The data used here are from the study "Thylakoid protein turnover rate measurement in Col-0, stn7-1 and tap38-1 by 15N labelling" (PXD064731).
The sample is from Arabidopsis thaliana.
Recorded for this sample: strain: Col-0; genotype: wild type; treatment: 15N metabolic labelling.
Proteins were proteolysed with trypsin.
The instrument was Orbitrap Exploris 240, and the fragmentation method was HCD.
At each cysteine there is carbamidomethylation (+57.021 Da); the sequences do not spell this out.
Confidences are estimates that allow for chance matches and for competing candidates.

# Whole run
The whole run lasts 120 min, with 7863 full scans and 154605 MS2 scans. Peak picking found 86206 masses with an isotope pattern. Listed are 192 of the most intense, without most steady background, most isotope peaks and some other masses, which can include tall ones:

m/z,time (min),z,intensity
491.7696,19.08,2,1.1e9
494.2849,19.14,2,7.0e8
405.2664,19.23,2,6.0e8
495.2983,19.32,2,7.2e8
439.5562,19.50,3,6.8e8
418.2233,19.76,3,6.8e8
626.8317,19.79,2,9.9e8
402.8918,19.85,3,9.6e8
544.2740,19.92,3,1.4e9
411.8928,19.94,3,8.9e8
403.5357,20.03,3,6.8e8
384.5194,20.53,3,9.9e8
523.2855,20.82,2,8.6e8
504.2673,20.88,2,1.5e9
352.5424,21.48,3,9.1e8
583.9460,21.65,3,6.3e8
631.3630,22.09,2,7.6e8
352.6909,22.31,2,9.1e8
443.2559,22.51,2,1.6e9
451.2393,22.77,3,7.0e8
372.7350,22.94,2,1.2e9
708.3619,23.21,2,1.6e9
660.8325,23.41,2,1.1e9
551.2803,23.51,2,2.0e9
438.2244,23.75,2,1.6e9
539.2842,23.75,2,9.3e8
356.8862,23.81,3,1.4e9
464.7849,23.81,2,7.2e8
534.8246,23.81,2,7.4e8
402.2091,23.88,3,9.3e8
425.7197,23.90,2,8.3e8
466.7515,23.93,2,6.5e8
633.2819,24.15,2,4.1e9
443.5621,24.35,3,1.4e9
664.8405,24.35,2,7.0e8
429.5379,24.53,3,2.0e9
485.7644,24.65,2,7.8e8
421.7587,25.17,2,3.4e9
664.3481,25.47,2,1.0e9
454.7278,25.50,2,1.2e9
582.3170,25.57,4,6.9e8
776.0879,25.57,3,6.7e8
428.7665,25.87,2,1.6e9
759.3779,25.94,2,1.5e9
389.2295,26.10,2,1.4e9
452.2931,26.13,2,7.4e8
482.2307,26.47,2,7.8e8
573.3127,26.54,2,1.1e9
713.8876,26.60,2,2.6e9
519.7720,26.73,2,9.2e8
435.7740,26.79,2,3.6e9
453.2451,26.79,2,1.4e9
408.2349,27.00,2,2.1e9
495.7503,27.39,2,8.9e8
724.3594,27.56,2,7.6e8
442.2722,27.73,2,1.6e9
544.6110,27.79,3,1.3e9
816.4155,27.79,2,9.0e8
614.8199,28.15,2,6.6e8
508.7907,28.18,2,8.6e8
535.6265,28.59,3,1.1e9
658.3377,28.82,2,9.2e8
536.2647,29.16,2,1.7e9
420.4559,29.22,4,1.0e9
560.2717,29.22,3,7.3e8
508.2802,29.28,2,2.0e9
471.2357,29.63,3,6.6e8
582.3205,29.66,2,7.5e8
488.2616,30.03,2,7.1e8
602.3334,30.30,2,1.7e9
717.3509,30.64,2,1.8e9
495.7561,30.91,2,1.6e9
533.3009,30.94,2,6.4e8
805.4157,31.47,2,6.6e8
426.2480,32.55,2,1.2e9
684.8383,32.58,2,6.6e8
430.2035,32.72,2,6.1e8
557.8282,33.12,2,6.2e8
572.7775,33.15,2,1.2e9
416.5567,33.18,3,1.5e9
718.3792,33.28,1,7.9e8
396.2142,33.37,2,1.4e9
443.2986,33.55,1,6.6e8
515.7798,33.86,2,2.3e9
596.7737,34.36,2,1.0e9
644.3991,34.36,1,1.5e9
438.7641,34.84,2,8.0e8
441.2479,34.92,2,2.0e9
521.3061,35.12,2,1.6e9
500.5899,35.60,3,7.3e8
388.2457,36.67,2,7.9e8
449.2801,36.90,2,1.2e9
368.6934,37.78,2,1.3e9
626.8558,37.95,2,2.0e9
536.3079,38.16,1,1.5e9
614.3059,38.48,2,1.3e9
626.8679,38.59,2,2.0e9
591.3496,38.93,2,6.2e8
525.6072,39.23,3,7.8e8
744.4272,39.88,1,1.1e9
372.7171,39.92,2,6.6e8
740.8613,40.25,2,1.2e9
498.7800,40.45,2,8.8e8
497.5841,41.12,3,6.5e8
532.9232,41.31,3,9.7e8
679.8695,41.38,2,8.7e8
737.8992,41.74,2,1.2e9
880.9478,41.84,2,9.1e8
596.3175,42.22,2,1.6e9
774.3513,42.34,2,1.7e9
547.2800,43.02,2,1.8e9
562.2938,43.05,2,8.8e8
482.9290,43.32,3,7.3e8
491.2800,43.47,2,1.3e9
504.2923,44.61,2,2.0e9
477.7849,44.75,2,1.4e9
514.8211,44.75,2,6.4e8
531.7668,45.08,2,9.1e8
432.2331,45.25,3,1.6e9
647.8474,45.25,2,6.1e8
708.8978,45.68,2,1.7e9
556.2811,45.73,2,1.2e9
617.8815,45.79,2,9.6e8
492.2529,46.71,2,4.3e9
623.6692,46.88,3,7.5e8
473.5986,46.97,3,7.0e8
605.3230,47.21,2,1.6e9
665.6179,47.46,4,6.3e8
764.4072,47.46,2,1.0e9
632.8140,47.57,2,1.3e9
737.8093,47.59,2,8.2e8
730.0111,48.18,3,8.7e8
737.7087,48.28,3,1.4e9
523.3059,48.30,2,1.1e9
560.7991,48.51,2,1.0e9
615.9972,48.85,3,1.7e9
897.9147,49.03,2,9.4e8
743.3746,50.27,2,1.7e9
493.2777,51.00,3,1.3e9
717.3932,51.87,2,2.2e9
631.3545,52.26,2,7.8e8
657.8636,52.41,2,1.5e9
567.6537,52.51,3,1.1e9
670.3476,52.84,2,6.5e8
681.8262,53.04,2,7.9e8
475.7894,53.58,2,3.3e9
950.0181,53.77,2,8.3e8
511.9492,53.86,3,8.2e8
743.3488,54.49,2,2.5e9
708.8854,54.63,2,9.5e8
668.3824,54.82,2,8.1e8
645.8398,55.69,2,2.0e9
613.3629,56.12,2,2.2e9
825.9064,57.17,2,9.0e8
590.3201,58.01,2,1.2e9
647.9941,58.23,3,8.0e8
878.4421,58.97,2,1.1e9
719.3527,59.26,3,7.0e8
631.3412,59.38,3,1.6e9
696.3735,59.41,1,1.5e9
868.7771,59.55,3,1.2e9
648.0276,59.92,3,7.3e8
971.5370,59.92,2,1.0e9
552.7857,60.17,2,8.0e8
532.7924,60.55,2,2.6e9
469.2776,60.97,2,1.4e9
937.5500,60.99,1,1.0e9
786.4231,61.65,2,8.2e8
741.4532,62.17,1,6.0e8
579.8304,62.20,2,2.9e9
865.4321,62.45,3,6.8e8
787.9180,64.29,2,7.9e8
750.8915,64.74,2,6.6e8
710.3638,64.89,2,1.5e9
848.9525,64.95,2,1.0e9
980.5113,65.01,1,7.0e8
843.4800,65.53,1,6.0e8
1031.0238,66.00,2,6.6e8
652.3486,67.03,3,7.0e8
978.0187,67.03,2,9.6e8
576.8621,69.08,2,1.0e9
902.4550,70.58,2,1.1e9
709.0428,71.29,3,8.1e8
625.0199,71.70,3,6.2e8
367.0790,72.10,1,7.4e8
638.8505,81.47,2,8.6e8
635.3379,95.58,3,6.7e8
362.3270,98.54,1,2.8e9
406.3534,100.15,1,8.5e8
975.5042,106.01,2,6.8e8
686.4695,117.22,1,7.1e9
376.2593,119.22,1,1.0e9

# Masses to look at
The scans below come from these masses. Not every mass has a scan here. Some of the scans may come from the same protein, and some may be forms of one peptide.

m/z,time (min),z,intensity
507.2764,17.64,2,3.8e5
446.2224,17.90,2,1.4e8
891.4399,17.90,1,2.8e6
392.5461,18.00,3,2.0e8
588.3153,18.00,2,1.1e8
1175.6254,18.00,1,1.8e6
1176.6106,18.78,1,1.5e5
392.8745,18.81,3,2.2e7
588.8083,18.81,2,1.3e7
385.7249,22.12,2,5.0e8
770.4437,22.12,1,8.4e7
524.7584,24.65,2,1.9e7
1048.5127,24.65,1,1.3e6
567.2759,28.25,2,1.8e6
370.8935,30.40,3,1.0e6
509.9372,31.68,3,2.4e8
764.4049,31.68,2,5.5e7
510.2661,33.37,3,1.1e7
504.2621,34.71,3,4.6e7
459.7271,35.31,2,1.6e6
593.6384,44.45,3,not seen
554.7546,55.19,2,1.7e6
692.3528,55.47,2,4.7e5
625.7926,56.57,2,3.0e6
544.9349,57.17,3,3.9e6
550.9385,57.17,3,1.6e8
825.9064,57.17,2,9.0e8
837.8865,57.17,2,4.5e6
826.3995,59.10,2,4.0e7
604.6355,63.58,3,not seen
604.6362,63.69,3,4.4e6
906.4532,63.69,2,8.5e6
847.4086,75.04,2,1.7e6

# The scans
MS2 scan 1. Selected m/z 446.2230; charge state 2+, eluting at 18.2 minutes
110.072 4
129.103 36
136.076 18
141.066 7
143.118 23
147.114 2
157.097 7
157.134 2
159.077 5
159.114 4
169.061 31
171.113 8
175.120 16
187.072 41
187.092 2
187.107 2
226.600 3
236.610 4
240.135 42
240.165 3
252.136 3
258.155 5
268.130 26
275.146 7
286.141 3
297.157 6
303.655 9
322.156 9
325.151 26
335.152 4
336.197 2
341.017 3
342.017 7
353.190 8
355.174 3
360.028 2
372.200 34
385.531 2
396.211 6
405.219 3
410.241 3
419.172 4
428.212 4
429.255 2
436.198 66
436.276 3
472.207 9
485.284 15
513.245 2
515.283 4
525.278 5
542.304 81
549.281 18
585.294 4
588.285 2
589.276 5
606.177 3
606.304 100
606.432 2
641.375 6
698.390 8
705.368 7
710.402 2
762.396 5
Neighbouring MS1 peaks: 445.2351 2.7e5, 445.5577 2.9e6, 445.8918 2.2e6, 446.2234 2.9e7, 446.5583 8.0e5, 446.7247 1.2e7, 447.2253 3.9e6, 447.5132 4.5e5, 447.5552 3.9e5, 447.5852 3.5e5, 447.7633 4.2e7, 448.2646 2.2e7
Hits: {"EGVGLNM(ox)R": "99%"}
Peak annotations: internal GV-CO 129.103, internal GL-CO 143.118, internal GV 157.097, a(2) 159.077, b(2)-H2O 169.061, internal GL 171.113, y(1) 175.120, b(2) 187.072, y(2)-CH4SO 258.155, b(3)-H2O 268.130, y(4)^2 275.146, b(3) 286.141, y(5)^2 303.655, y(2) 322.156, b(4)-H2O 325.151, y(6)^2 353.190, y(3)-CH4SO 372.200, y(3)-NH3 419.172, y(3) 436.198, y(4)-CH4SO 485.284, y(5)-CH4SO 542.304, y(4) 549.281, y(5)-NH3 589.276, y(5) 606.304, y(6)-CH4SO 641.375, y(6) 705.368, y(7) 762.396

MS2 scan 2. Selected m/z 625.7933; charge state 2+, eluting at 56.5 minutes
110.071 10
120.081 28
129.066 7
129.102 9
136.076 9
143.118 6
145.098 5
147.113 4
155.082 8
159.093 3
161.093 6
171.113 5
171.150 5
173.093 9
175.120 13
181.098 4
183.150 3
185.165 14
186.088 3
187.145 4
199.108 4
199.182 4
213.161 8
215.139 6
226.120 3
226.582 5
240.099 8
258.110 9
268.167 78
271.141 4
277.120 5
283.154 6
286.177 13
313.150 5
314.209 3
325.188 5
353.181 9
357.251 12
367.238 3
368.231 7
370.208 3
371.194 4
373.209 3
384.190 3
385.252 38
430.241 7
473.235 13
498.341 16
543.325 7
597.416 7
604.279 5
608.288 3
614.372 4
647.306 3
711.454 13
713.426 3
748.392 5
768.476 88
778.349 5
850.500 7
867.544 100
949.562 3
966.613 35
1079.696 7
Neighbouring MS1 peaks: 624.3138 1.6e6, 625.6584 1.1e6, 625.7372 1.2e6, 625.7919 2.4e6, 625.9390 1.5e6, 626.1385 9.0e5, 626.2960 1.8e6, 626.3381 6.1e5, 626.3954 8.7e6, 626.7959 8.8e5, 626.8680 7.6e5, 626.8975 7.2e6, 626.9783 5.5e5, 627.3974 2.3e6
Hits: {"EQIFEMPTGGAA": "75%", "another sequence or form": "25%"}
Peak annotations: F immonium 120.081, y(2) 161.093, b(2)-H2O 240.099, b(2) 258.110, b(3)-H2O 353.181, b(3) 371.194, y(6) 473.235, y(7) 604.279, b(5) 647.306, b(6) 778.349

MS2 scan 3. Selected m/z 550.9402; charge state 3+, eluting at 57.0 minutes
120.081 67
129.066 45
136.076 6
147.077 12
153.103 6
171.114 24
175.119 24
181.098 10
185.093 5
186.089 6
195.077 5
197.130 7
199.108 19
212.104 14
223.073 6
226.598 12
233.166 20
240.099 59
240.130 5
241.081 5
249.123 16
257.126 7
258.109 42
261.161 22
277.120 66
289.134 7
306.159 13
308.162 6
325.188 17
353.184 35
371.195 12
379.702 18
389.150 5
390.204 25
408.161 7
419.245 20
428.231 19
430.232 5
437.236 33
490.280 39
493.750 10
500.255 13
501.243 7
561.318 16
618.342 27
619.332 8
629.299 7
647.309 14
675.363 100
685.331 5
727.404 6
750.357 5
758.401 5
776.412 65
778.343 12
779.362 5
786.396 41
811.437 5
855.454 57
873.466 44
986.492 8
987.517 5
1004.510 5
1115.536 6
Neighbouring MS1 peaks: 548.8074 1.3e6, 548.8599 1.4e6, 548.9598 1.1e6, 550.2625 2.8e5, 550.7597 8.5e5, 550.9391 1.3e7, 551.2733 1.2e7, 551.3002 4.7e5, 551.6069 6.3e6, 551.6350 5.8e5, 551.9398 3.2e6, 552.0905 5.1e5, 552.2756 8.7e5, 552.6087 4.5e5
Hits: {"EQIFEMPTGGAAIMR": "99%"}
Peak annotations: F immonium 120.081, internal GA 129.066, internal PT-CO 171.114, y(1) 175.119, internal PT-H2O 181.098, internal GGA 186.089, internal PT 199.108, internal IF-CO 233.166, b(2)-H2O 240.099, b(2)-NH3 241.081, internal FE-CO 249.123, internal GGAA 257.126, b(2) 258.109, internal IF 261.161, internal FE 277.120, y(2)-NH3 289.134, y(2) 306.159, b(3)-H2O 353.184, b(3) 371.195, y(8)-H2O^2 379.702, internal IFE 390.204, internal FEM 408.161, y(3) 419.245, y(9)-H2O^2 428.231, y(9)^2 437.236, y(4) 490.280, y(10)-H2O^2 493.750, b(4)-H2O 500.255, b(4)-NH3 501.243, y(5) 561.318, y(6) 618.342, b(5)-H2O 629.299, b(5) 647.309, y(7) 675.363, a(6) 750.357, y(8)-H2O 758.401, y(8) 776.412, b(6) 778.343, y(9)-H2O 855.454, y(9) 873.466, y(10)-H2O 986.492, y(10) 1004.510, y(11)-H2O 1115.536

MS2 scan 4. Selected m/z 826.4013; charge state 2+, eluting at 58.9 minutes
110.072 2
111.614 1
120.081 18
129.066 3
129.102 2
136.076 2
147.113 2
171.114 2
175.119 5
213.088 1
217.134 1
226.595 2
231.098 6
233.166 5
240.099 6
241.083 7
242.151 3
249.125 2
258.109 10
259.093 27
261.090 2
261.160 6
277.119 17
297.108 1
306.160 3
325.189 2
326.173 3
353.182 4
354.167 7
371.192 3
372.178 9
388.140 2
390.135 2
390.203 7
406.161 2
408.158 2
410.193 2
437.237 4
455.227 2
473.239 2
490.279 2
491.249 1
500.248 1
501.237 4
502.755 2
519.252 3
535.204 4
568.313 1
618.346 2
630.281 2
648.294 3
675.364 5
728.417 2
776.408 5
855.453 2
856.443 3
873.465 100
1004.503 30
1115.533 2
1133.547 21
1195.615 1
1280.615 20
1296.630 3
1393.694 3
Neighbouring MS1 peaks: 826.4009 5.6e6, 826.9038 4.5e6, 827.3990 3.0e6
Compared with scan 3, this peptide measures about 0.99 Da heavier. The peaks in common include that scan's y(2), y(4), y(6), y(7), y(8), y(9), y(9)^2 and y(10). Shifted by that mass: scan 3's b(2) to 259.093, b(3) to 372.178, b(5) to 648.294.
Hits: {"EQ(deam)IFEMPTGGAAIMR": "75%", "EQIFEMPTGGAAIMR picked at isotope +1": "20%"}
Either deamidation, or the instrument picked a heavier isotope.
Peak annotations for the first candidate: F immonium 120.081, internal GA 129.066, y(1) 175.119, a(2) 231.098, internal IF-CO 233.166, b(2)-H2O 241.083, internal FE-CO 249.125, b(2) 259.093, internal EM 261.090, internal IF 261.160, internal FE 277.119, y(2) 306.160, b(3)-H2O 354.167, b(3) 372.178, internal Q(deam)IF 390.203, internal FEM 408.158, y(9)^2 437.237, internal PTGGAA 455.227, y(4) 490.279, a(4) 491.249, b(4)-H2O 501.237, y(10)^2 502.755, b(4) 519.252, y(6) 618.346, b(5)-H2O 630.281, b(5) 648.294, y(7) 675.364, y(8) 776.408, y(9)-H2O 855.453, y(9)-NH3 856.443, y(9) 873.465, y(10) 1004.503, y(11)-H2O 1115.533, y(11) 1133.547, y(12) 1280.615, y(13) 1393.694

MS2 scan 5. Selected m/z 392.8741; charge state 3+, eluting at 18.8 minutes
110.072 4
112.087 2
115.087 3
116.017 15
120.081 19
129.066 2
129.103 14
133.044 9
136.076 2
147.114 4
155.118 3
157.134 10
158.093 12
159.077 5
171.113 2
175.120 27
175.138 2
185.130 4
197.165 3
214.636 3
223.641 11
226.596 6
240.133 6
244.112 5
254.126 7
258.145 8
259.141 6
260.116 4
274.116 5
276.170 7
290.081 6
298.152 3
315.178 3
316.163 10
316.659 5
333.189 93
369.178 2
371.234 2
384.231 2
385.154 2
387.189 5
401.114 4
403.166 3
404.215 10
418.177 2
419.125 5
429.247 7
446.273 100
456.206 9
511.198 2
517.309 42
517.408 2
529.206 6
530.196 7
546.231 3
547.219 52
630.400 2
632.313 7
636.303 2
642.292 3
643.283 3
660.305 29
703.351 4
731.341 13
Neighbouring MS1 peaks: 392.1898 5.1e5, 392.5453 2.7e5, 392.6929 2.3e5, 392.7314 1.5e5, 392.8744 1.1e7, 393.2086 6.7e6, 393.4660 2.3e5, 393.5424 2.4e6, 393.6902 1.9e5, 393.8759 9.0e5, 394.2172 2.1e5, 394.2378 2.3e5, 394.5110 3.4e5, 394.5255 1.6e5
Hits: {"KEQ(deam)CLALGTR": "99%"}
Peak annotations: R-NH3 immonium 112.087, C(cam) immonium 133.044, internal LA-CO 157.134, y(1)-NH3 158.093, internal GT 159.077, internal LG 171.113, y(1) 175.120, internal LA 185.130, y(4)-H2O^2 214.636, y(4)^2 223.641, b(2)-H2O 240.133, b(2) 258.145, y(2)-NH3 259.141, b(4)^2 274.116, y(2) 276.170, internal Q(deam)C 290.081, y(3)-H2O 315.178, y(3)-NH3 316.163, y(3) 333.189, b(3)-H2O 369.178, b(3) 387.189, internal EQ(deam)C-H2O 401.114, internal Q(deam)CL 403.166, internal EQ(deam)C 419.125, y(4)-NH3 429.247, y(4) 446.273, y(5) 517.309, b(4)-H2O 529.206, b(4)-NH3 530.196, b(4) 547.219, y(6) 630.400, a(5) 632.313, b(5)-H2O 642.292, b(5)-NH3 643.283, b(5) 660.305, a(6) 703.351, b(6) 731.341

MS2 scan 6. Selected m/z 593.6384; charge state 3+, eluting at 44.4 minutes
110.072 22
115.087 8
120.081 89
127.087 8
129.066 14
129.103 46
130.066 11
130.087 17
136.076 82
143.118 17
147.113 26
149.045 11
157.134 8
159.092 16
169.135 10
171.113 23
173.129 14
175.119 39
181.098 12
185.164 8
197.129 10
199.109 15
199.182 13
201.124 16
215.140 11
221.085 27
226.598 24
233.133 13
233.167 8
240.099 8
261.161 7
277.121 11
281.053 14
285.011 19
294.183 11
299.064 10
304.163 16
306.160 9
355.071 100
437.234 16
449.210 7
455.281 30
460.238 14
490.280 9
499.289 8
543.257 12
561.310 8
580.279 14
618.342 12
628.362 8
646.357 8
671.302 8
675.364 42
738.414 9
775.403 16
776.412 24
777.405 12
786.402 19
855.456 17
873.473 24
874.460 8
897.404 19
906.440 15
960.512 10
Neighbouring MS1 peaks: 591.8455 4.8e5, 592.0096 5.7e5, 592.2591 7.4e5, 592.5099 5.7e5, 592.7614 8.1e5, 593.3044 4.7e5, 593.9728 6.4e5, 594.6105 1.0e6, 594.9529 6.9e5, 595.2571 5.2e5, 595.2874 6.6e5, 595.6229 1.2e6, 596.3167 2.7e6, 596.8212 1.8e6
Against scan 3, this peptide measures about 128.09 Da heavier. The peaks in common include that scan's y(2), y(4), y(5), y(6), y(7), y(8), y(9) and y(9)^2. Moved by the same mass: that scan's b(3) to 499.289 (b(4) here), b(5) to 775.403 (b(6) here), b(6) to 906.440 (b(7) here).
Hits: {"KEQIFEMPTGGAAIMR": "99%"}
Peak annotations: F immonium 120.081, y(1) 175.119, y(2) 306.160, y(9)^2 437.234, y(4) 490.280, b(4) 499.289, y(5) 561.310, y(6) 618.342, b(5) 646.357, y(7) 675.364, b(6) 775.403, y(8) 776.412, y(9)-H2O 855.456, y(9) 873.473, b(7) 906.440

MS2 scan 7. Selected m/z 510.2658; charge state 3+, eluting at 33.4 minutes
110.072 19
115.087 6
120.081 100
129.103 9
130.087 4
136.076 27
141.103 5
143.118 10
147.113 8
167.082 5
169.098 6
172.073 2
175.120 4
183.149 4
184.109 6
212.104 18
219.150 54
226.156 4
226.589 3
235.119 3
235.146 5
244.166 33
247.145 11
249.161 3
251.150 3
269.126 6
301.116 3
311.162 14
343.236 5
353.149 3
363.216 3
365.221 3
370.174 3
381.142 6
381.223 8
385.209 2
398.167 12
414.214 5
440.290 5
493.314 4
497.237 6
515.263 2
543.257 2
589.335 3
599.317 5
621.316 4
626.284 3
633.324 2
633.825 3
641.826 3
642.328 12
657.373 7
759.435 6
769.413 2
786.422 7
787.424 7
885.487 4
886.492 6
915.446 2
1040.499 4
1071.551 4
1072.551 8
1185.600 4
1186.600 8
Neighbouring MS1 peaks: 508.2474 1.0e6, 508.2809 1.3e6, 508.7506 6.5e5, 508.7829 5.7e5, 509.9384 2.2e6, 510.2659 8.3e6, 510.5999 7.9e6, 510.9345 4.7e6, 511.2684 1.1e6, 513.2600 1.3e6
Hits: {"VFPNGEVQ(deam)YLHPK": "99%"}
Peak annotations: H immonium 110.072, F immonium 120.081, y(1)-H2O 129.103, y(1)-NH3 130.087, Y immonium 136.076, y(1) 147.113, internal NG 172.073, internal PN-CO 184.109, internal PN 212.104, a(2) 219.150, y(2)-H2O 226.156, internal HP 235.119, y(2) 244.166, b(2) 247.145, internal LH 251.150, internal PNG 269.126, internal NGE 301.116, y(3)-H2O 363.216, y(3) 381.223, internal PNGE 398.167, internal YLH 414.214, internal PNGEV 497.237, b(5) 515.263, internal Q(deam)YLH 543.257, internal PNGEVQ(deam) 626.284, y(11)^2 641.826, y(5) 657.373, y(6) 786.422, y(7) 885.487, y(9) 1071.551, y(10) 1185.600

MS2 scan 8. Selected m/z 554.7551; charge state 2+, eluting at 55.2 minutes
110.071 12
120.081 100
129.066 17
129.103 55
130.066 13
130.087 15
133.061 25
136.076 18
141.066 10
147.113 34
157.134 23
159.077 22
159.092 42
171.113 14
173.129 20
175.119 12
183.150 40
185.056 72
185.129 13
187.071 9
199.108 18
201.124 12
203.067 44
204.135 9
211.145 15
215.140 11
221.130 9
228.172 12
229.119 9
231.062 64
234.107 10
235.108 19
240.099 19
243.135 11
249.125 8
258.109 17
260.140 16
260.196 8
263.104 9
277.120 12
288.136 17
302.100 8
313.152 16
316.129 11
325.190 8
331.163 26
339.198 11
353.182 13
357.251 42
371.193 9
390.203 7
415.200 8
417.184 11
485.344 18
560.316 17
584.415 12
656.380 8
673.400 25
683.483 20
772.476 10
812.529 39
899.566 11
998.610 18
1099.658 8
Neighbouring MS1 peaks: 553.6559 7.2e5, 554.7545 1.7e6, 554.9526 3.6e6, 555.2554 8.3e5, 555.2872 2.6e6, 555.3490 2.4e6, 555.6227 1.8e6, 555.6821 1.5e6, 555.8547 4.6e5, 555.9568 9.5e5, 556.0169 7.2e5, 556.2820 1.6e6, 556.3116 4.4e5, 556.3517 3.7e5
Compared with scan 3, the neutral mass is about 542.30 Da lighter. Shared peaks include scan 3's b(2) and b(3). Moved by the same mass: that scan's y(7) to 133.061 (y(2) here), y(8) to 234.107 (y(3) here), y(9) to 331.163 (y(4) here).
Hits: {"EQIFEMPTGG": "80%", "another sequence or form": "20%"}
Peak annotations: F immonium 120.081, y(2) 133.061, y(3) 234.107, b(2)-H2O 240.099, b(2) 258.109, y(4)-H2O 313.152, y(4) 331.163, b(3)-H2O 353.182, b(3) 371.193

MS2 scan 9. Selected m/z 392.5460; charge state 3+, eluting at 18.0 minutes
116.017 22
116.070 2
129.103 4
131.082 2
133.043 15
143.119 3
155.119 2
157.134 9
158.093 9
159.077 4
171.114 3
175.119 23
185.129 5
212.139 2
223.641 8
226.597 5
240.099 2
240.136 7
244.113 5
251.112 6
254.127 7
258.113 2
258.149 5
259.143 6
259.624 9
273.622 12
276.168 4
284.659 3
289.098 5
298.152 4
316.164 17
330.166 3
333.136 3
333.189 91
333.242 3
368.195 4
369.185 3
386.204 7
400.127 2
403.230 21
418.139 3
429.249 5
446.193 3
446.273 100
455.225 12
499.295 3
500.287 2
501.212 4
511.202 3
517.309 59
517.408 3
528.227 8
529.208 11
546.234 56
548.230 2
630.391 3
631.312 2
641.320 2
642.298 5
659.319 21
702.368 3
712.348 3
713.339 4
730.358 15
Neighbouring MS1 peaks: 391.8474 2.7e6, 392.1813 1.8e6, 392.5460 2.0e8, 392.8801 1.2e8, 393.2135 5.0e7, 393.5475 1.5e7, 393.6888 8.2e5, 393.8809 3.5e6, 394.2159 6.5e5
Relative to scan 5, the neutral mass is about 0.98 Da lighter. Shared peaks include that scan's b(2), y(1), y(2), y(3), y(4), y(4)^2, y(5) and y(6). Shifted by that mass, divided by the ion's charge: scan 5's b(3) to 386.204, b(4) to 546.234, b(4)^2 to 273.622, b(5) to 659.319, b(6) to 730.358.
Hits: {"KEQCLALGTR": "99%"}
Peak annotations: internal GT-CO 131.082, C(cam) immonium 133.043, internal LG-CO 143.119, internal LA-CO 157.134, y(1)-NH3 158.093, internal GT 159.077, internal LG 171.114, y(1) 175.119, internal LA 185.129, y(4)^2 223.641, b(2)-H2O 240.136, b(2) 258.149, y(2)-NH3 259.143, b(4)^2 273.622, y(2) 276.168, internal QC 289.098, y(3)-NH3 316.164, b(5)^2 330.166, y(3) 333.189, b(3)-H2O 368.195, b(3) 386.204, internal EQC-H2O 400.127, internal EQC 418.139, y(4)-NH3 429.249, y(4) 446.273, y(5)-H2O 499.295, y(5)-NH3 500.287, y(5) 517.309, b(4)-H2O 528.227, b(4)-NH3 529.208, b(4) 546.234, y(6) 630.391, b(5)-NH3 642.298, b(5) 659.319, b(6)-H2O 712.348, b(6)-NH3 713.339, b(6) 730.358

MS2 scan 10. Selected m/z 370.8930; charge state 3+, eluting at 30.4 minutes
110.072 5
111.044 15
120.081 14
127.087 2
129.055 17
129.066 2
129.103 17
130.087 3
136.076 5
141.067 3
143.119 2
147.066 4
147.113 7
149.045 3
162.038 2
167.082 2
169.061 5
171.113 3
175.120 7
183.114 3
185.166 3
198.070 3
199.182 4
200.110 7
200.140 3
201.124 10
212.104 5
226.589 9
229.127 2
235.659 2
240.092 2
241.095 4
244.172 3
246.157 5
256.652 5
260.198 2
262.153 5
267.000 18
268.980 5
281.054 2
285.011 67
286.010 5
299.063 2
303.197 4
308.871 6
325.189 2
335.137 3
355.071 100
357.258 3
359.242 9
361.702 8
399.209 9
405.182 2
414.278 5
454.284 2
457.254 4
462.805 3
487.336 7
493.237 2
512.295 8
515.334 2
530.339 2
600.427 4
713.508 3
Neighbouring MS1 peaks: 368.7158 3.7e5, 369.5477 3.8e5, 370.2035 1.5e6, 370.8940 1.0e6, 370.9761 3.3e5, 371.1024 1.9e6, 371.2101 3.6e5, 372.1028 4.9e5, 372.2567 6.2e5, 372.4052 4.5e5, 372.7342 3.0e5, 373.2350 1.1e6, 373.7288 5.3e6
Hits: {"EGPNLLKLAR": "90%"}
Peak annotations: b(2)-H2O 169.061, y(1) 175.120, y(2)-NH3 229.127, y(4)-NH3^2 235.659, y(4)^2 244.172, y(2) 246.157, y(8)^3 308.871, y(6)^2 357.258, y(3) 359.242, y(7)^2 414.278, y(8)^2 462.805, y(4) 487.336, b(5)-H2O 493.237, y(5) 600.427, y(6) 713.508

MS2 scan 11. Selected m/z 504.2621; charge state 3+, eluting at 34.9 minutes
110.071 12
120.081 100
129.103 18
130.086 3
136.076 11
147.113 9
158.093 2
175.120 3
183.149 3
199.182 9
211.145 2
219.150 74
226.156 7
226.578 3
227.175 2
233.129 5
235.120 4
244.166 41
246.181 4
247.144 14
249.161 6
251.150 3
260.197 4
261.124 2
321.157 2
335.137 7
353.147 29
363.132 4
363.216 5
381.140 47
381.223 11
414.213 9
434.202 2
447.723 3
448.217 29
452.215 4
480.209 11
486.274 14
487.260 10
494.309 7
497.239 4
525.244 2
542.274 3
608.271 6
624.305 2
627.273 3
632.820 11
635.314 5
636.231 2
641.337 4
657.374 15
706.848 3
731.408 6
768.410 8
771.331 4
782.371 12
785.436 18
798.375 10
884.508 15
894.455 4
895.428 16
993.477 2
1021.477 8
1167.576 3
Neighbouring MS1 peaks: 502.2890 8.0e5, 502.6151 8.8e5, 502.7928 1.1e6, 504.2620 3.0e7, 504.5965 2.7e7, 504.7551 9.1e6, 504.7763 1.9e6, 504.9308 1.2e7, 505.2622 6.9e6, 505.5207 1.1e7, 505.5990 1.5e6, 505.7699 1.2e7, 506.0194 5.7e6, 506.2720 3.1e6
Relative to scan 7, this peptide measures about 18.01 Da lighter. Recurring here: scan 7's b(2), y(1), y(2), y(3) and y(5). Shifted by that mass, divided by the ion's charge: scan 7's y(10) to 1167.576, y(11)^2 to 632.820.
Hits: {"VFPN(-nh3)GEVQYLHPK": "70%", "another sequence or form": "30%"}
Peak annotations: H immonium 110.071, F immonium 120.081, y(1)-H2O 129.103, y(1)-NH3 130.086, Y immonium 136.076, y(1) 147.113, a(2) 219.150, y(2)-H2O 226.156, internal HP 235.120, y(2) 244.166, b(2) 247.144, internal LH 251.150, y(3)-H2O 363.216, internal PN(-nh3)GE 381.140, y(3) 381.223, internal YLH 414.213, internal PN(-nh3)GEV 480.209, y(4) 494.309, internal QYLH 542.274, internal PN(-nh3)GEVQ 608.271, y(11)-NH3^2 624.305, b(6) 627.273, y(11)^2 632.820, y(5) 657.374, y(6)-NH3 768.410, y(6) 785.436, y(7) 884.508, y(10) 1167.576

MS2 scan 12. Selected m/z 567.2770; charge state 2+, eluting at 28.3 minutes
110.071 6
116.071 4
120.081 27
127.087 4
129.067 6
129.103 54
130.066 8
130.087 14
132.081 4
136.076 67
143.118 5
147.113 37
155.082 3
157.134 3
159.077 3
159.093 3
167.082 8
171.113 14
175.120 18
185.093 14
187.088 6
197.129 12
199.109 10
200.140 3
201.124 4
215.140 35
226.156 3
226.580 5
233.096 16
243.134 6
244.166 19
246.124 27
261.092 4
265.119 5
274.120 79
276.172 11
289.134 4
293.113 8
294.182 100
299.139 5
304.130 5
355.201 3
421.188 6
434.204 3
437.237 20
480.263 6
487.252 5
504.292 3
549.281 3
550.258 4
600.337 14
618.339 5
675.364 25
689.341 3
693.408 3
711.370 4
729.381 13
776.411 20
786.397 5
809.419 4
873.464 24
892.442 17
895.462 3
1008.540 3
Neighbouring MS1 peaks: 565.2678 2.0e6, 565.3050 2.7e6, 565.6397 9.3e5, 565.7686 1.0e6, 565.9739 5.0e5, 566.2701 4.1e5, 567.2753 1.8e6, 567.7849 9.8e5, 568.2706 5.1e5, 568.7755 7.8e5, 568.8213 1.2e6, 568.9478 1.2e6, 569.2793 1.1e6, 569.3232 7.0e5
Against scan 3, the neutral mass is about 517.26 Da lighter. The peaks in common include scan 3's y(1), y(6), y(7), y(8), y(9) and y(9)^2. Shifted by that mass: scan 3's b(6) to 261.092 (b(2) here).
Hits: {"EMPTGGAAIMR": "99%"}
Peak annotations: y(1) 175.120, a(2) 233.096, b(2) 261.092, y(2)-NH3 289.134, y(9)^2 437.237, y(6) 618.339, y(7) 675.364, y(8) 776.411, y(9) 873.464

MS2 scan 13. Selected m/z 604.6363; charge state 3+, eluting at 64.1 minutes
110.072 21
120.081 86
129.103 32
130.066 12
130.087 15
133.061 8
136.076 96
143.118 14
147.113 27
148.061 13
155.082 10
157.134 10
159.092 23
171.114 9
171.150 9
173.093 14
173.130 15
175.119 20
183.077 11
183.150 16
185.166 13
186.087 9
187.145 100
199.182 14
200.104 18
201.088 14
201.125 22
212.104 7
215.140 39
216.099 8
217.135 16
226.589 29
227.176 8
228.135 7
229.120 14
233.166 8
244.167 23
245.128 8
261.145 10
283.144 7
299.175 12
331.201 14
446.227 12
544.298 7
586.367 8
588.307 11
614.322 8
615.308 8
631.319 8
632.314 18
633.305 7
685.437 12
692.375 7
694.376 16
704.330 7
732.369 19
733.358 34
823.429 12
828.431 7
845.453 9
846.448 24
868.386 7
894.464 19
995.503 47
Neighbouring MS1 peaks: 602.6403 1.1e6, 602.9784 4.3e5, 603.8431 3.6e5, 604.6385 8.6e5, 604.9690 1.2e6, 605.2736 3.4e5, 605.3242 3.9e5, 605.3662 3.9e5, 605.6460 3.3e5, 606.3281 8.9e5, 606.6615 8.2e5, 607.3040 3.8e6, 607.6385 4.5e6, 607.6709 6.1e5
Hits: {"AQVEEFYVITWN(deam)SPK": "99%"}
Peak annotations: F immonium 120.081, y(1)-H2O 129.103, y(1)-NH3 130.087, Y immonium 136.076, y(1) 147.113, W immonium 159.092, b(2)-NH3 183.077, b(2) 200.104, y(2) 244.167, b(3) 299.175, y(3) 331.201, y(4) 446.227, y(5) 632.314, b(6) 704.330, y(6) 733.358, y(7)-H2O 828.431, y(7) 846.448

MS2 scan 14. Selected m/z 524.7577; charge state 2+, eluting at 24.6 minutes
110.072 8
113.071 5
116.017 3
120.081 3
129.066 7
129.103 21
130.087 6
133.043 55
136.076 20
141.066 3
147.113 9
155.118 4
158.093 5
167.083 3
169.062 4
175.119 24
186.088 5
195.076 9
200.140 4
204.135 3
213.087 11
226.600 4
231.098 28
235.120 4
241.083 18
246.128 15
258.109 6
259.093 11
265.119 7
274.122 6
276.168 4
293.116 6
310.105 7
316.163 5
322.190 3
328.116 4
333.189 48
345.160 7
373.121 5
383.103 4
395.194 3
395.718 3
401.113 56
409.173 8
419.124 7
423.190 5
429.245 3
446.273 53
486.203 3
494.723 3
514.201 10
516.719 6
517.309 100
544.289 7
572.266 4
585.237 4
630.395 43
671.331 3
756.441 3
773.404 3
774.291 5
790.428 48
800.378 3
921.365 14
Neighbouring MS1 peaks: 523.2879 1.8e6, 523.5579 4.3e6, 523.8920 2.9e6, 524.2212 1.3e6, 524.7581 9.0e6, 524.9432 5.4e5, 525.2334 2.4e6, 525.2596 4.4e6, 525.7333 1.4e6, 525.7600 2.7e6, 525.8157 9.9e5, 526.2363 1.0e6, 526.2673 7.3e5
Relative to scan 5, the neutral mass is about 128.10 Da lighter. Recurring here: that scan's y(1), y(2), y(3), y(4), y(5) and y(6). Moved by the same mass: scan 5's b(3) to 259.093 (b(2) here), b(4) to 419.124 (b(3) here).
Hits: {"EQ(deam)CLALGTR": "98%"}
Peak annotations: C(cam) immonium 133.043, y(1)-NH3 158.093, y(1) 175.119, a(2) 231.098, b(2)-H2O 241.083, internal CL-CO 246.128, b(2) 259.093, internal CL 274.122, y(2) 276.168, y(3)-NH3 316.163, y(3) 333.189, internal CLA 345.160, y(7)^2 395.718, b(3)-H2O 401.113, b(3) 419.124, y(4)-NH3 429.245, y(4) 446.273, b(4)-H2O 514.201, y(5) 517.309, b(5)-H2O 585.237, y(6) 630.395, y(7)-NH3 773.404, y(7) 790.428

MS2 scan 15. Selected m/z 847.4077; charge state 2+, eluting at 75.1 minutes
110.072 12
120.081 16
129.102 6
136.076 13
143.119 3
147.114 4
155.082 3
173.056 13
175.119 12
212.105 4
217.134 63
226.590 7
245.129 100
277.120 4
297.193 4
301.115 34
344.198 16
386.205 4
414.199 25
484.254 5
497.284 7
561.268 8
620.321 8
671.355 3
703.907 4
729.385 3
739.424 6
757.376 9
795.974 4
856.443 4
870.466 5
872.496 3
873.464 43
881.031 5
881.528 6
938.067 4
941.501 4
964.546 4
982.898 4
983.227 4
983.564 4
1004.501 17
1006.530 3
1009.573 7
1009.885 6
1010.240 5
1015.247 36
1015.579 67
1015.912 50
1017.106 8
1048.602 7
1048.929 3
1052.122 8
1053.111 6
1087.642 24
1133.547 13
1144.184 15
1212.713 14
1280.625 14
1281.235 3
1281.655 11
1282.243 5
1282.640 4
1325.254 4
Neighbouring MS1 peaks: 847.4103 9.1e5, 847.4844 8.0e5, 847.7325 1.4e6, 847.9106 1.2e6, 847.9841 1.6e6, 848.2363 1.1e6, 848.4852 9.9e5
Relative to scan 3, this peptide measures about 43.00 Da heavier. Recurring here: scan 3's y(1), y(9) and y(10). Shifted by that mass: scan 3's b(2) to 301.115, b(3) to 414.199.
Hits: {"(carb)-EQIFEMPTGGAAIMR": "90%"}
Peak annotations: F immonium 120.081, b(1) 173.056, y(1) 175.119, b(2) 301.115, a(3) 386.205, b(3) 414.199, b(4) 561.268, y(9)-NH3 856.443, y(9) 873.464, y(10) 1004.501, y(11) 1133.547, y(12) 1280.625

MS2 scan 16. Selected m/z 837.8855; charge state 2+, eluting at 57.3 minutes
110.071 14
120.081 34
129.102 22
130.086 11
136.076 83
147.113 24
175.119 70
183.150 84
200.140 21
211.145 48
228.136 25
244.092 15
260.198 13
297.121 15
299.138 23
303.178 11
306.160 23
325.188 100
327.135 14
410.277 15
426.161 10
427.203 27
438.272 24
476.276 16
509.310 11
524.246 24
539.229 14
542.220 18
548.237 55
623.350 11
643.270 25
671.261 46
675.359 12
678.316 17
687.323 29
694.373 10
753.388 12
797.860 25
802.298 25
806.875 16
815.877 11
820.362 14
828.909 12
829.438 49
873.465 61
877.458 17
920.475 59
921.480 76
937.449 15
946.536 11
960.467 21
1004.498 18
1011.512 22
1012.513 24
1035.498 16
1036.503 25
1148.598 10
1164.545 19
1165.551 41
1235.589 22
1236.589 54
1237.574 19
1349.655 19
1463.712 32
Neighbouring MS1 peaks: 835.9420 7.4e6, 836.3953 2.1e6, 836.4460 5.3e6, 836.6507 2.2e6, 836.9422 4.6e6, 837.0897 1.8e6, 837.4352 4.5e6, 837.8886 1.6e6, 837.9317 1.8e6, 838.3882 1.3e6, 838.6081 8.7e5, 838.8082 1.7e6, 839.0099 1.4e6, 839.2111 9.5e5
Hits: {"EQIFEMPTGGAAIMR with an aluminium ion in place of three protons (+23.958 Da) (unlocalised)": "40%", "another sequence or form": "60%"}
Peak annotations: F immonium 120.081, y(1) 175.119, y(2) 306.160, b(4) 542.220, a(5) 643.270, b(5) 671.261, y(7) 675.359, b(6) 802.298, y(9) 873.465, y(10) 1004.498

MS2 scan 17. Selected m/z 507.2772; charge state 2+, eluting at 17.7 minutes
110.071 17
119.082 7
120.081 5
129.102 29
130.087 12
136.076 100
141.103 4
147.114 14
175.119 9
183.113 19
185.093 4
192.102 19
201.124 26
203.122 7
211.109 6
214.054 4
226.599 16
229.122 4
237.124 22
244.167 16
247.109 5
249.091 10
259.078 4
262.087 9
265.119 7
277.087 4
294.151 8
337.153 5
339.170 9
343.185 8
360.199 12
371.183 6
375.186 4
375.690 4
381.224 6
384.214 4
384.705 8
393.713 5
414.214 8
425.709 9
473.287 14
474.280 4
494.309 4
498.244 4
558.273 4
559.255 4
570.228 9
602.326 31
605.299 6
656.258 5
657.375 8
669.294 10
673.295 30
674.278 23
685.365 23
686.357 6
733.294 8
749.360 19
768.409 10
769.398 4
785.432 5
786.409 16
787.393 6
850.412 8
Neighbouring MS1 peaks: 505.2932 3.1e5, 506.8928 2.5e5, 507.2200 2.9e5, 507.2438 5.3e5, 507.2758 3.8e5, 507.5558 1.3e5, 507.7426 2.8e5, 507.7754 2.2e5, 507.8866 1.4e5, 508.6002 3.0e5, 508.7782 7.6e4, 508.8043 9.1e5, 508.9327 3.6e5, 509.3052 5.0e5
Relative to scan 7, this peptide measures about 515.24 Da lighter. Shared peaks include that scan's y(1), y(2), y(3) and y(5).
Hits: {"EVQYLHPK": "99%"}
Peak annotations: H immonium 110.071, y(1)-H2O 129.102, y(1)-NH3 130.087, Y immonium 136.076, y(1) 147.114, a(2) 201.124, b(2)-H2O 211.109, b(2) 229.122, y(2) 244.167, b(3)-H2O 339.170, y(3) 381.224, y(6)-NH3^2 384.705, internal YLH 414.214, b(7)-NH3^2 425.709, y(4) 494.309, y(5) 657.375, y(6)-NH3 768.409, y(6) 785.432, b(7)-NH3 850.412

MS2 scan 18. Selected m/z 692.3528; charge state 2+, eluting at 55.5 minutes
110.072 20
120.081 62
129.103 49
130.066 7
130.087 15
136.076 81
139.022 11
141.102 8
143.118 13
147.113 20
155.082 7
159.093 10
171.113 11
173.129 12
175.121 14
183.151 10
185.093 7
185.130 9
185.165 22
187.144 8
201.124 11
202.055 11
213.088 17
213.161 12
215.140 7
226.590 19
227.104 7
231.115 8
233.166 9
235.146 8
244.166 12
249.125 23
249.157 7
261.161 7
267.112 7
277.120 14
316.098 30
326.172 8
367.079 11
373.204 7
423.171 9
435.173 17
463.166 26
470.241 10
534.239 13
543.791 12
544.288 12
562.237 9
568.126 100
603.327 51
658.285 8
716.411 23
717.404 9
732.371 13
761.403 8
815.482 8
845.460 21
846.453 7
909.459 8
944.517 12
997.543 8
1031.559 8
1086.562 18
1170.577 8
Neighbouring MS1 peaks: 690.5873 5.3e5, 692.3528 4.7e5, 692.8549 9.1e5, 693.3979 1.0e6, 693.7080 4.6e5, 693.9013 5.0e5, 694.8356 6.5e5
Hits: {"EFYVITWNSPK": "85%", "another sequence or form": "15%"}
Peak annotations: F immonium 120.081, y(1)-H2O 129.103, y(1)-NH3 130.087, Y immonium 136.076, y(1) 147.113, W immonium 159.093, y(2) 244.166, a(2) 249.125, b(2) 277.120, y(6) 732.371, y(7) 845.460, y(8) 944.517

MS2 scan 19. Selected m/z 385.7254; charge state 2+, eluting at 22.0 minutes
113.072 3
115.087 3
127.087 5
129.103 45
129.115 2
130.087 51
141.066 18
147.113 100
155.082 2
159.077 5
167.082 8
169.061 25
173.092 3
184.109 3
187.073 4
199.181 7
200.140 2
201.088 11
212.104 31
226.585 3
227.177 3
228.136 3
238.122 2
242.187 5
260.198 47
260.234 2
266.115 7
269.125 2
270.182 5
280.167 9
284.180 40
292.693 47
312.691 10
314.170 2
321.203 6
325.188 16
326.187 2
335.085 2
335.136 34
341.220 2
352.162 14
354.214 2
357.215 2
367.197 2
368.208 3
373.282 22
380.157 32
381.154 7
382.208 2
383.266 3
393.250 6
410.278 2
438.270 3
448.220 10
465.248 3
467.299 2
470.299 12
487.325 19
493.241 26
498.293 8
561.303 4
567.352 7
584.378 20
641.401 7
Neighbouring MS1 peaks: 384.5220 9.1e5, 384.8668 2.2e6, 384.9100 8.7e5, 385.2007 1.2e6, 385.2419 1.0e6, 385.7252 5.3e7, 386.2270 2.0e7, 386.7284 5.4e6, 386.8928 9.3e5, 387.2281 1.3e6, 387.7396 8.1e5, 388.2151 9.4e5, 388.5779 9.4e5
Against scan 10, this peptide measures about 340.22 Da lighter. Shifted by that mass, divided by the ion's charge: that scan's y(4) to 147.113 (y(1) here), y(5) to 260.198 (y(2) here), y(6) to 373.282 (y(3) here), y(8)^2 to 292.693 (y(5)^2 here).
Hits: {"EGPNLLK": "95%"}
Peak annotations: internal GP-CO 127.087, y(1)-H2O 129.103, y(1)-NH3 130.087, y(1) 147.113, internal GP 155.082, a(2) 159.077, b(2)-H2O 169.061, internal PN-CO 184.109, b(2) 187.073, internal LL-CO 199.181, internal NL-CO 200.140, internal PN 212.104, internal LL 227.177, internal NL 228.136, y(2)-H2O 242.187, y(2) 260.198, b(3)-H2O 266.115, internal GPN 269.125, y(5)-NH3^2 284.180, y(5)^2 292.693, y(6)-NH3^2 312.691, y(6)^2 321.203, internal PNL 325.188, internal NLL 341.220, y(3) 373.282, b(4)-H2O 380.157, internal GPNL 382.208, internal PNLL 438.270, y(4)-NH3 470.299, y(4) 487.325, b(5)-H2O 493.241, y(5)-NH3 567.352, y(5) 584.378, y(6) 641.401

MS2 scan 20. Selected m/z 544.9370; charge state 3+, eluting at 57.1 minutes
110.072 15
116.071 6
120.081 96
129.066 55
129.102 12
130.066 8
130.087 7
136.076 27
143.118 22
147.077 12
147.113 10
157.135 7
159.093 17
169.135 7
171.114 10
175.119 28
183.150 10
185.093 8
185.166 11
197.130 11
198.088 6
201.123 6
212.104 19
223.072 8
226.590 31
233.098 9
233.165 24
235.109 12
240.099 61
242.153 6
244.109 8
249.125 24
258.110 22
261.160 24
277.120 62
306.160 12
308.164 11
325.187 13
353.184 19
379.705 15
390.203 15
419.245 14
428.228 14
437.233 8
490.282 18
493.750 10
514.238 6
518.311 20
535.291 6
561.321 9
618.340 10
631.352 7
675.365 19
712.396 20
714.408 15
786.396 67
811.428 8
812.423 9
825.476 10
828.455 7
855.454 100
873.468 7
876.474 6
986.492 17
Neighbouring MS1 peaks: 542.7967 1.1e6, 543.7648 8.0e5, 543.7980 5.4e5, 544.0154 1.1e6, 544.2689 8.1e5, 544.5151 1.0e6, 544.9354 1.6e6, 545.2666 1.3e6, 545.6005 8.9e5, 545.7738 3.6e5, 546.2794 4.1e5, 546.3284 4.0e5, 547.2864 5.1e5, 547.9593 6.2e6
Hits: no confident match

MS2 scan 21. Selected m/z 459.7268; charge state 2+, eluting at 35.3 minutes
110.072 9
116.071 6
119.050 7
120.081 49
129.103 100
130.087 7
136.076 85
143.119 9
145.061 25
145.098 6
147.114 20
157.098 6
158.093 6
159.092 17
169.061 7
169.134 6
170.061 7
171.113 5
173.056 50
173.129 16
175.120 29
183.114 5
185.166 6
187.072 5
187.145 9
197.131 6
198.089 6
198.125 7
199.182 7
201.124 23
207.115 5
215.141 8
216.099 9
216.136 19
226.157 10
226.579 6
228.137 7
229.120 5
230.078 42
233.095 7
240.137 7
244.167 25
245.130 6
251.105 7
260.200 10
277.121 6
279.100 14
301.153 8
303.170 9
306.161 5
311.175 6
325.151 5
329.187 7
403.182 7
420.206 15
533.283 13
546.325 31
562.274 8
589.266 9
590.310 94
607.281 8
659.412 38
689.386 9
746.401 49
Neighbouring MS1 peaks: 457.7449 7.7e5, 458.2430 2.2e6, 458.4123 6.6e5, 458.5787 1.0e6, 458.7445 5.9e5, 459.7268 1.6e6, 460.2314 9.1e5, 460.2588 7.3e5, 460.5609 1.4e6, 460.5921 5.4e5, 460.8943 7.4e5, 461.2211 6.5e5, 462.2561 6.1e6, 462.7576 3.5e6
Hits: {"(carb)-EGVGLNMR": "90%"}
Peak annotations: a(1) 145.061, y(1)-NH3 158.093, b(1) 173.056, y(1) 175.120, b(2) 230.078, a(3) 301.153, y(2) 306.161, y(3)-NH3 403.182, y(3) 420.206, y(4) 533.283, y(5) 590.310, y(6) 689.386, y(7) 746.401

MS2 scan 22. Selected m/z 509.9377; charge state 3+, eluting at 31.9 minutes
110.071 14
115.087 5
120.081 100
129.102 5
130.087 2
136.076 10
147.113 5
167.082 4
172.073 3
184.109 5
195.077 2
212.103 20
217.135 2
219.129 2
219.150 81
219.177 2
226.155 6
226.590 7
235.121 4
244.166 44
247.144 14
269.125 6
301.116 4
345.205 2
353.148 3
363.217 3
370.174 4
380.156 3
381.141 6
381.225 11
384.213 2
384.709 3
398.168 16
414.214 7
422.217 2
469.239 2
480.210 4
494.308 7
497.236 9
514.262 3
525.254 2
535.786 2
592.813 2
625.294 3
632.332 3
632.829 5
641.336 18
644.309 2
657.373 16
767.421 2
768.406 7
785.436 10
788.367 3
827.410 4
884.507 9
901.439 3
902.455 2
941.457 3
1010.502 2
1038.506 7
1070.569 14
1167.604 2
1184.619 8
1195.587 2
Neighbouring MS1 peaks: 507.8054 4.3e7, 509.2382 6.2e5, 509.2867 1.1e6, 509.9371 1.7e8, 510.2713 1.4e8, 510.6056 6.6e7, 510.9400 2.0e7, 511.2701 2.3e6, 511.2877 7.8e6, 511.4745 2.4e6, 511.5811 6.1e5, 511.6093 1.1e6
Against scan 7, this peptide measures about 0.98 Da lighter. Recurring here: scan 7's b(2), y(1), y(2), y(3) and y(5). Shifted by that mass, divided by the ion's charge: scan 7's y(6) to 785.436, y(7) to 884.507, y(9) to 1070.569, y(10) to 1184.619, y(11)^2 to 641.336.
Hits: {"VFPNGEVQYLHPK": "99%"}
Peak annotations: H immonium 110.071, F immonium 120.081, y(1)-H2O 129.102, y(1)-NH3 130.087, Y immonium 136.076, y(1) 147.113, internal NG 172.073, internal PN-CO 184.109, internal PN 212.103, a(2) 219.150, y(2)-H2O 226.155, internal HP 235.121, y(2) 244.166, b(2) 247.144, internal PNG 269.125, internal NGE 301.116, y(3)-H2O 363.217, y(3) 381.225, y(6)-NH3^2 384.709, internal PNGE 398.168, internal YLH 414.214, y(4) 494.308, internal PNGEV 497.236, y(9)^2 535.786, y(10)^2 592.813, internal PNGEVQ 625.294, y(11)-H2O^2 632.332, y(11)-NH3^2 632.829, y(11)^2 641.336, b(6) 644.309, y(5) 657.373, y(6)-NH3 768.406, y(6) 785.436, y(7) 884.507, y(9) 1070.569, y(10) 1184.619

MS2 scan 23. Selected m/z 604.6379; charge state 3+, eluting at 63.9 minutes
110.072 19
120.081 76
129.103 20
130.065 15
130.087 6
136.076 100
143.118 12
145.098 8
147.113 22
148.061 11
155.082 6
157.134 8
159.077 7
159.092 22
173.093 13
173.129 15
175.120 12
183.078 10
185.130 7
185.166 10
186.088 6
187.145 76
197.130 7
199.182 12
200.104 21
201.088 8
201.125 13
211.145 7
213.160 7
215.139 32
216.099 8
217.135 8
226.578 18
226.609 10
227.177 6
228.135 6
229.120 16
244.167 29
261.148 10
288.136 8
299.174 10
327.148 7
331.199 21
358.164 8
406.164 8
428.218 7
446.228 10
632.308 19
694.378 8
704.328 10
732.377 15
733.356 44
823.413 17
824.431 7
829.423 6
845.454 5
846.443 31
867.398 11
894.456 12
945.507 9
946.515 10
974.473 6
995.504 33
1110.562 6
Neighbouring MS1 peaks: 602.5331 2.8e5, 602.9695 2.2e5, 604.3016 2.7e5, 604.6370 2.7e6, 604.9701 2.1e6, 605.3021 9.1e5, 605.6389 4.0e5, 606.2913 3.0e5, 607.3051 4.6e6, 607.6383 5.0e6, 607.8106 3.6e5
The same precursor as scan 13 and at about the same time. Shared peaks include scan 13's b(6), y(1), y(2), y(3), y(4), y(5), y(6) and y(7).
Hits: {"AQVEEFYVITWN(deam)SPK": "99%"}
Peak annotations: F immonium 120.081, y(1)-H2O 129.103, y(1)-NH3 130.087, Y immonium 136.076, y(1) 147.113, W immonium 159.092, b(2)-NH3 183.078, internal VI-CO 185.166, internal IT-CO 187.145, internal IT-H2O 197.130, b(2) 200.104, internal VE-CO 201.125, internal VI 213.160, internal IT 215.139, internal QV 228.135, internal VE 229.120, y(2) 244.167, internal TW 288.136, b(3) 299.174, y(3) 331.199, internal VEE 358.164, internal EEF 406.164, b(4) 428.218, y(4) 446.228, y(5) 632.308, b(6) 704.328, y(6) 733.356, y(7)-NH3 829.423, y(7) 846.443, b(7) 867.398, y(8) 945.507, y(8) iso1 946.515

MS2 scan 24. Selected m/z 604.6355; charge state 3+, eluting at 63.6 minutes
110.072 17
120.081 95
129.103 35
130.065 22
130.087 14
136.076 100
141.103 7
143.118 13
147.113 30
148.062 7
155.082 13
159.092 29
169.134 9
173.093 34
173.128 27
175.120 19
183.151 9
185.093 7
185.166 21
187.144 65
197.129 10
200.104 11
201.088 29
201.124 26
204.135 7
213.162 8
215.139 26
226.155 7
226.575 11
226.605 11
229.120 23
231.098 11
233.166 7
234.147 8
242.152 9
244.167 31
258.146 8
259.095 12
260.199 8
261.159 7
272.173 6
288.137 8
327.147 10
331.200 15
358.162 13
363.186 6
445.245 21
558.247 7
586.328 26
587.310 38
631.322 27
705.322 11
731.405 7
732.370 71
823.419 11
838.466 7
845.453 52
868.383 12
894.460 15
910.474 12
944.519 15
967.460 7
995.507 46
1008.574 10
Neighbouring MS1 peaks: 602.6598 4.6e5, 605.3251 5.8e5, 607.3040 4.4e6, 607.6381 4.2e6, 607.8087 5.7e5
The same precursor as scan 13 and at about the same time. A modification may sit on another residue here, which would move the fragments between the two sites. The peaks in common include scan 13's y(1), y(2) and y(3).
Hits: {"AQ(deam)VEEFYVITWNSPK": "98%"}
Peak annotations: F immonium 120.081, y(1)-H2O 129.103, y(1)-NH3 130.087, Y immonium 136.076, y(1) 147.113, W immonium 159.092, a(2) 173.093, internal SP 185.093, internal VI-CO 185.166, internal IT-CO 187.144, internal IT-H2O 197.129, b(2) 201.088, internal Q(deam)V-CO 201.124, internal VI 213.162, internal IT 215.139, y(2)-H2O 226.155, internal Q(deam)V 229.120, internal EE-CO 231.098, y(2) 244.167, internal EE 259.095, internal TW 288.137, y(3) 331.200, internal Q(deam)VE 358.162, y(4) 445.245, b(5) 558.247, y(5) 631.322, b(6) 705.322, y(6) 732.370, y(7) 845.453, b(7) 868.383, y(8) 944.519, b(8) 967.460

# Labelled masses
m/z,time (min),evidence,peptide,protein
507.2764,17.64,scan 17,EVQYLHPK,psaD1 (or a close relative)
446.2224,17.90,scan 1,EGVGLNM(ox)R,psaD1 (or a close relative)
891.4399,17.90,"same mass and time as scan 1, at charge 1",EGVGLNM(ox)R,psaD1 (or a close relative)
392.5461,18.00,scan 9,KEQCLALGTR,psaD1 (or a close relative)
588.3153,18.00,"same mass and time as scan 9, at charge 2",KEQCLALGTR,psaD1 (or a close relative)
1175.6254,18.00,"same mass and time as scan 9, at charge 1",KEQCLALGTR,psaD1 (or a close relative)
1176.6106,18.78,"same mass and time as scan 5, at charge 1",KEQ(deam)CLALGTR,psaD1 (or a close relative)
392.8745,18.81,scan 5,KEQ(deam)CLALGTR,psaD1 (or a close relative)
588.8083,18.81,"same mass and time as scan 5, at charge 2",KEQ(deam)CLALGTR,psaD1 (or a close relative)
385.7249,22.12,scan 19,EGPNLLK,psaD1 (or a close relative)
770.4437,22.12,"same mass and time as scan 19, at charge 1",EGPNLLK,psaD1 (or a close relative)
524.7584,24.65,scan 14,EQ(deam)CLALGTR,psaD1 (or a close relative)
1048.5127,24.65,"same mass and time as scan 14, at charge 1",EQ(deam)CLALGTR,psaD1 (or a close relative)
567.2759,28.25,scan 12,EMPTGGAAIMR,psaD1 (or a close relative)
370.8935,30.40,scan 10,EGPNLLKLAR,psaD1 (or a close relative)
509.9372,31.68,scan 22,VFPNGEVQYLHPK,psaD1 (or a close relative)
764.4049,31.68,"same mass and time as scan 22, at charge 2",VFPNGEVQYLHPK,psaD1 (or a close relative)
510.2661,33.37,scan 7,VFPNGEVQ(deam)YLHPK,psaD1 (or a close relative)
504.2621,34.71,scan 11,VFPN(-nh3)GEVQYLHPK (uncertain),"psaD1 (or a close relative), if the peptide is right"
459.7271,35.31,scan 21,(carb)-EGVGLNMR,psaD1 (or a close relative)
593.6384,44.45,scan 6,KEQIFEMPTGGAAIMR,psaD1 (or a close relative)
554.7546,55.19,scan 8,EQIFEMPTGG (uncertain),"psaD1 (or a close relative), if the peptide is right"
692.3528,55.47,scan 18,EFYVITWNSPK,psaD1 (or a close relative)
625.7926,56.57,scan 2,EQIFEMPTGGAA (uncertain),"psaD1 (or a close relative), if the peptide is right"
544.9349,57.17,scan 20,unknown,-
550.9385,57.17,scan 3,EQIFEMPTGGAAIMR,psaD1 (or a close relative)
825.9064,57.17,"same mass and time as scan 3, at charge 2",EQIFEMPTGGAAIMR,psaD1 (or a close relative)
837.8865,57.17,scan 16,EQIFEMPTGGAAIMR with an aluminium ion in place of three protons (+23.958 Da) (unlocalised) (only a guess),"psaD1 (or a close relative), if the peptide is right"
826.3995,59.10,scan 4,EQ(deam)IFEMPTGGAAIMR (uncertain),psaD1 (or a close relative)
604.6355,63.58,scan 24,AQ(deam)VEEFYVITWNSPK,psaD1 (or a close relative)
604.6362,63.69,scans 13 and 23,AQVEEFYVITWN(deam)SPK,psaD1 (or a close relative)
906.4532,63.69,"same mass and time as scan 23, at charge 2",AQVEEFYVITWN(deam)SPK,psaD1 (or a close relative)
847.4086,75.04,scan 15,(carb)-EQIFEMPTGGAAIMR,psaD1 (or a close relative)

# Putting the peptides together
- Scans 1, 3, 4, 5, 6, 7, 9, 10, 12, 13, 14, 15, 17, 18, 19, 21, 22, 23 and 24: 12 peptides of Photosystem I reaction center subunit II-1, chloroplastic (psaD1, Q9S7H1). These scans cover residues 92-141, 155-167 and 180-187 of its 208 residues. Each could also come from a close relative. Scans 2, 8, 11 and 16 may belong here too.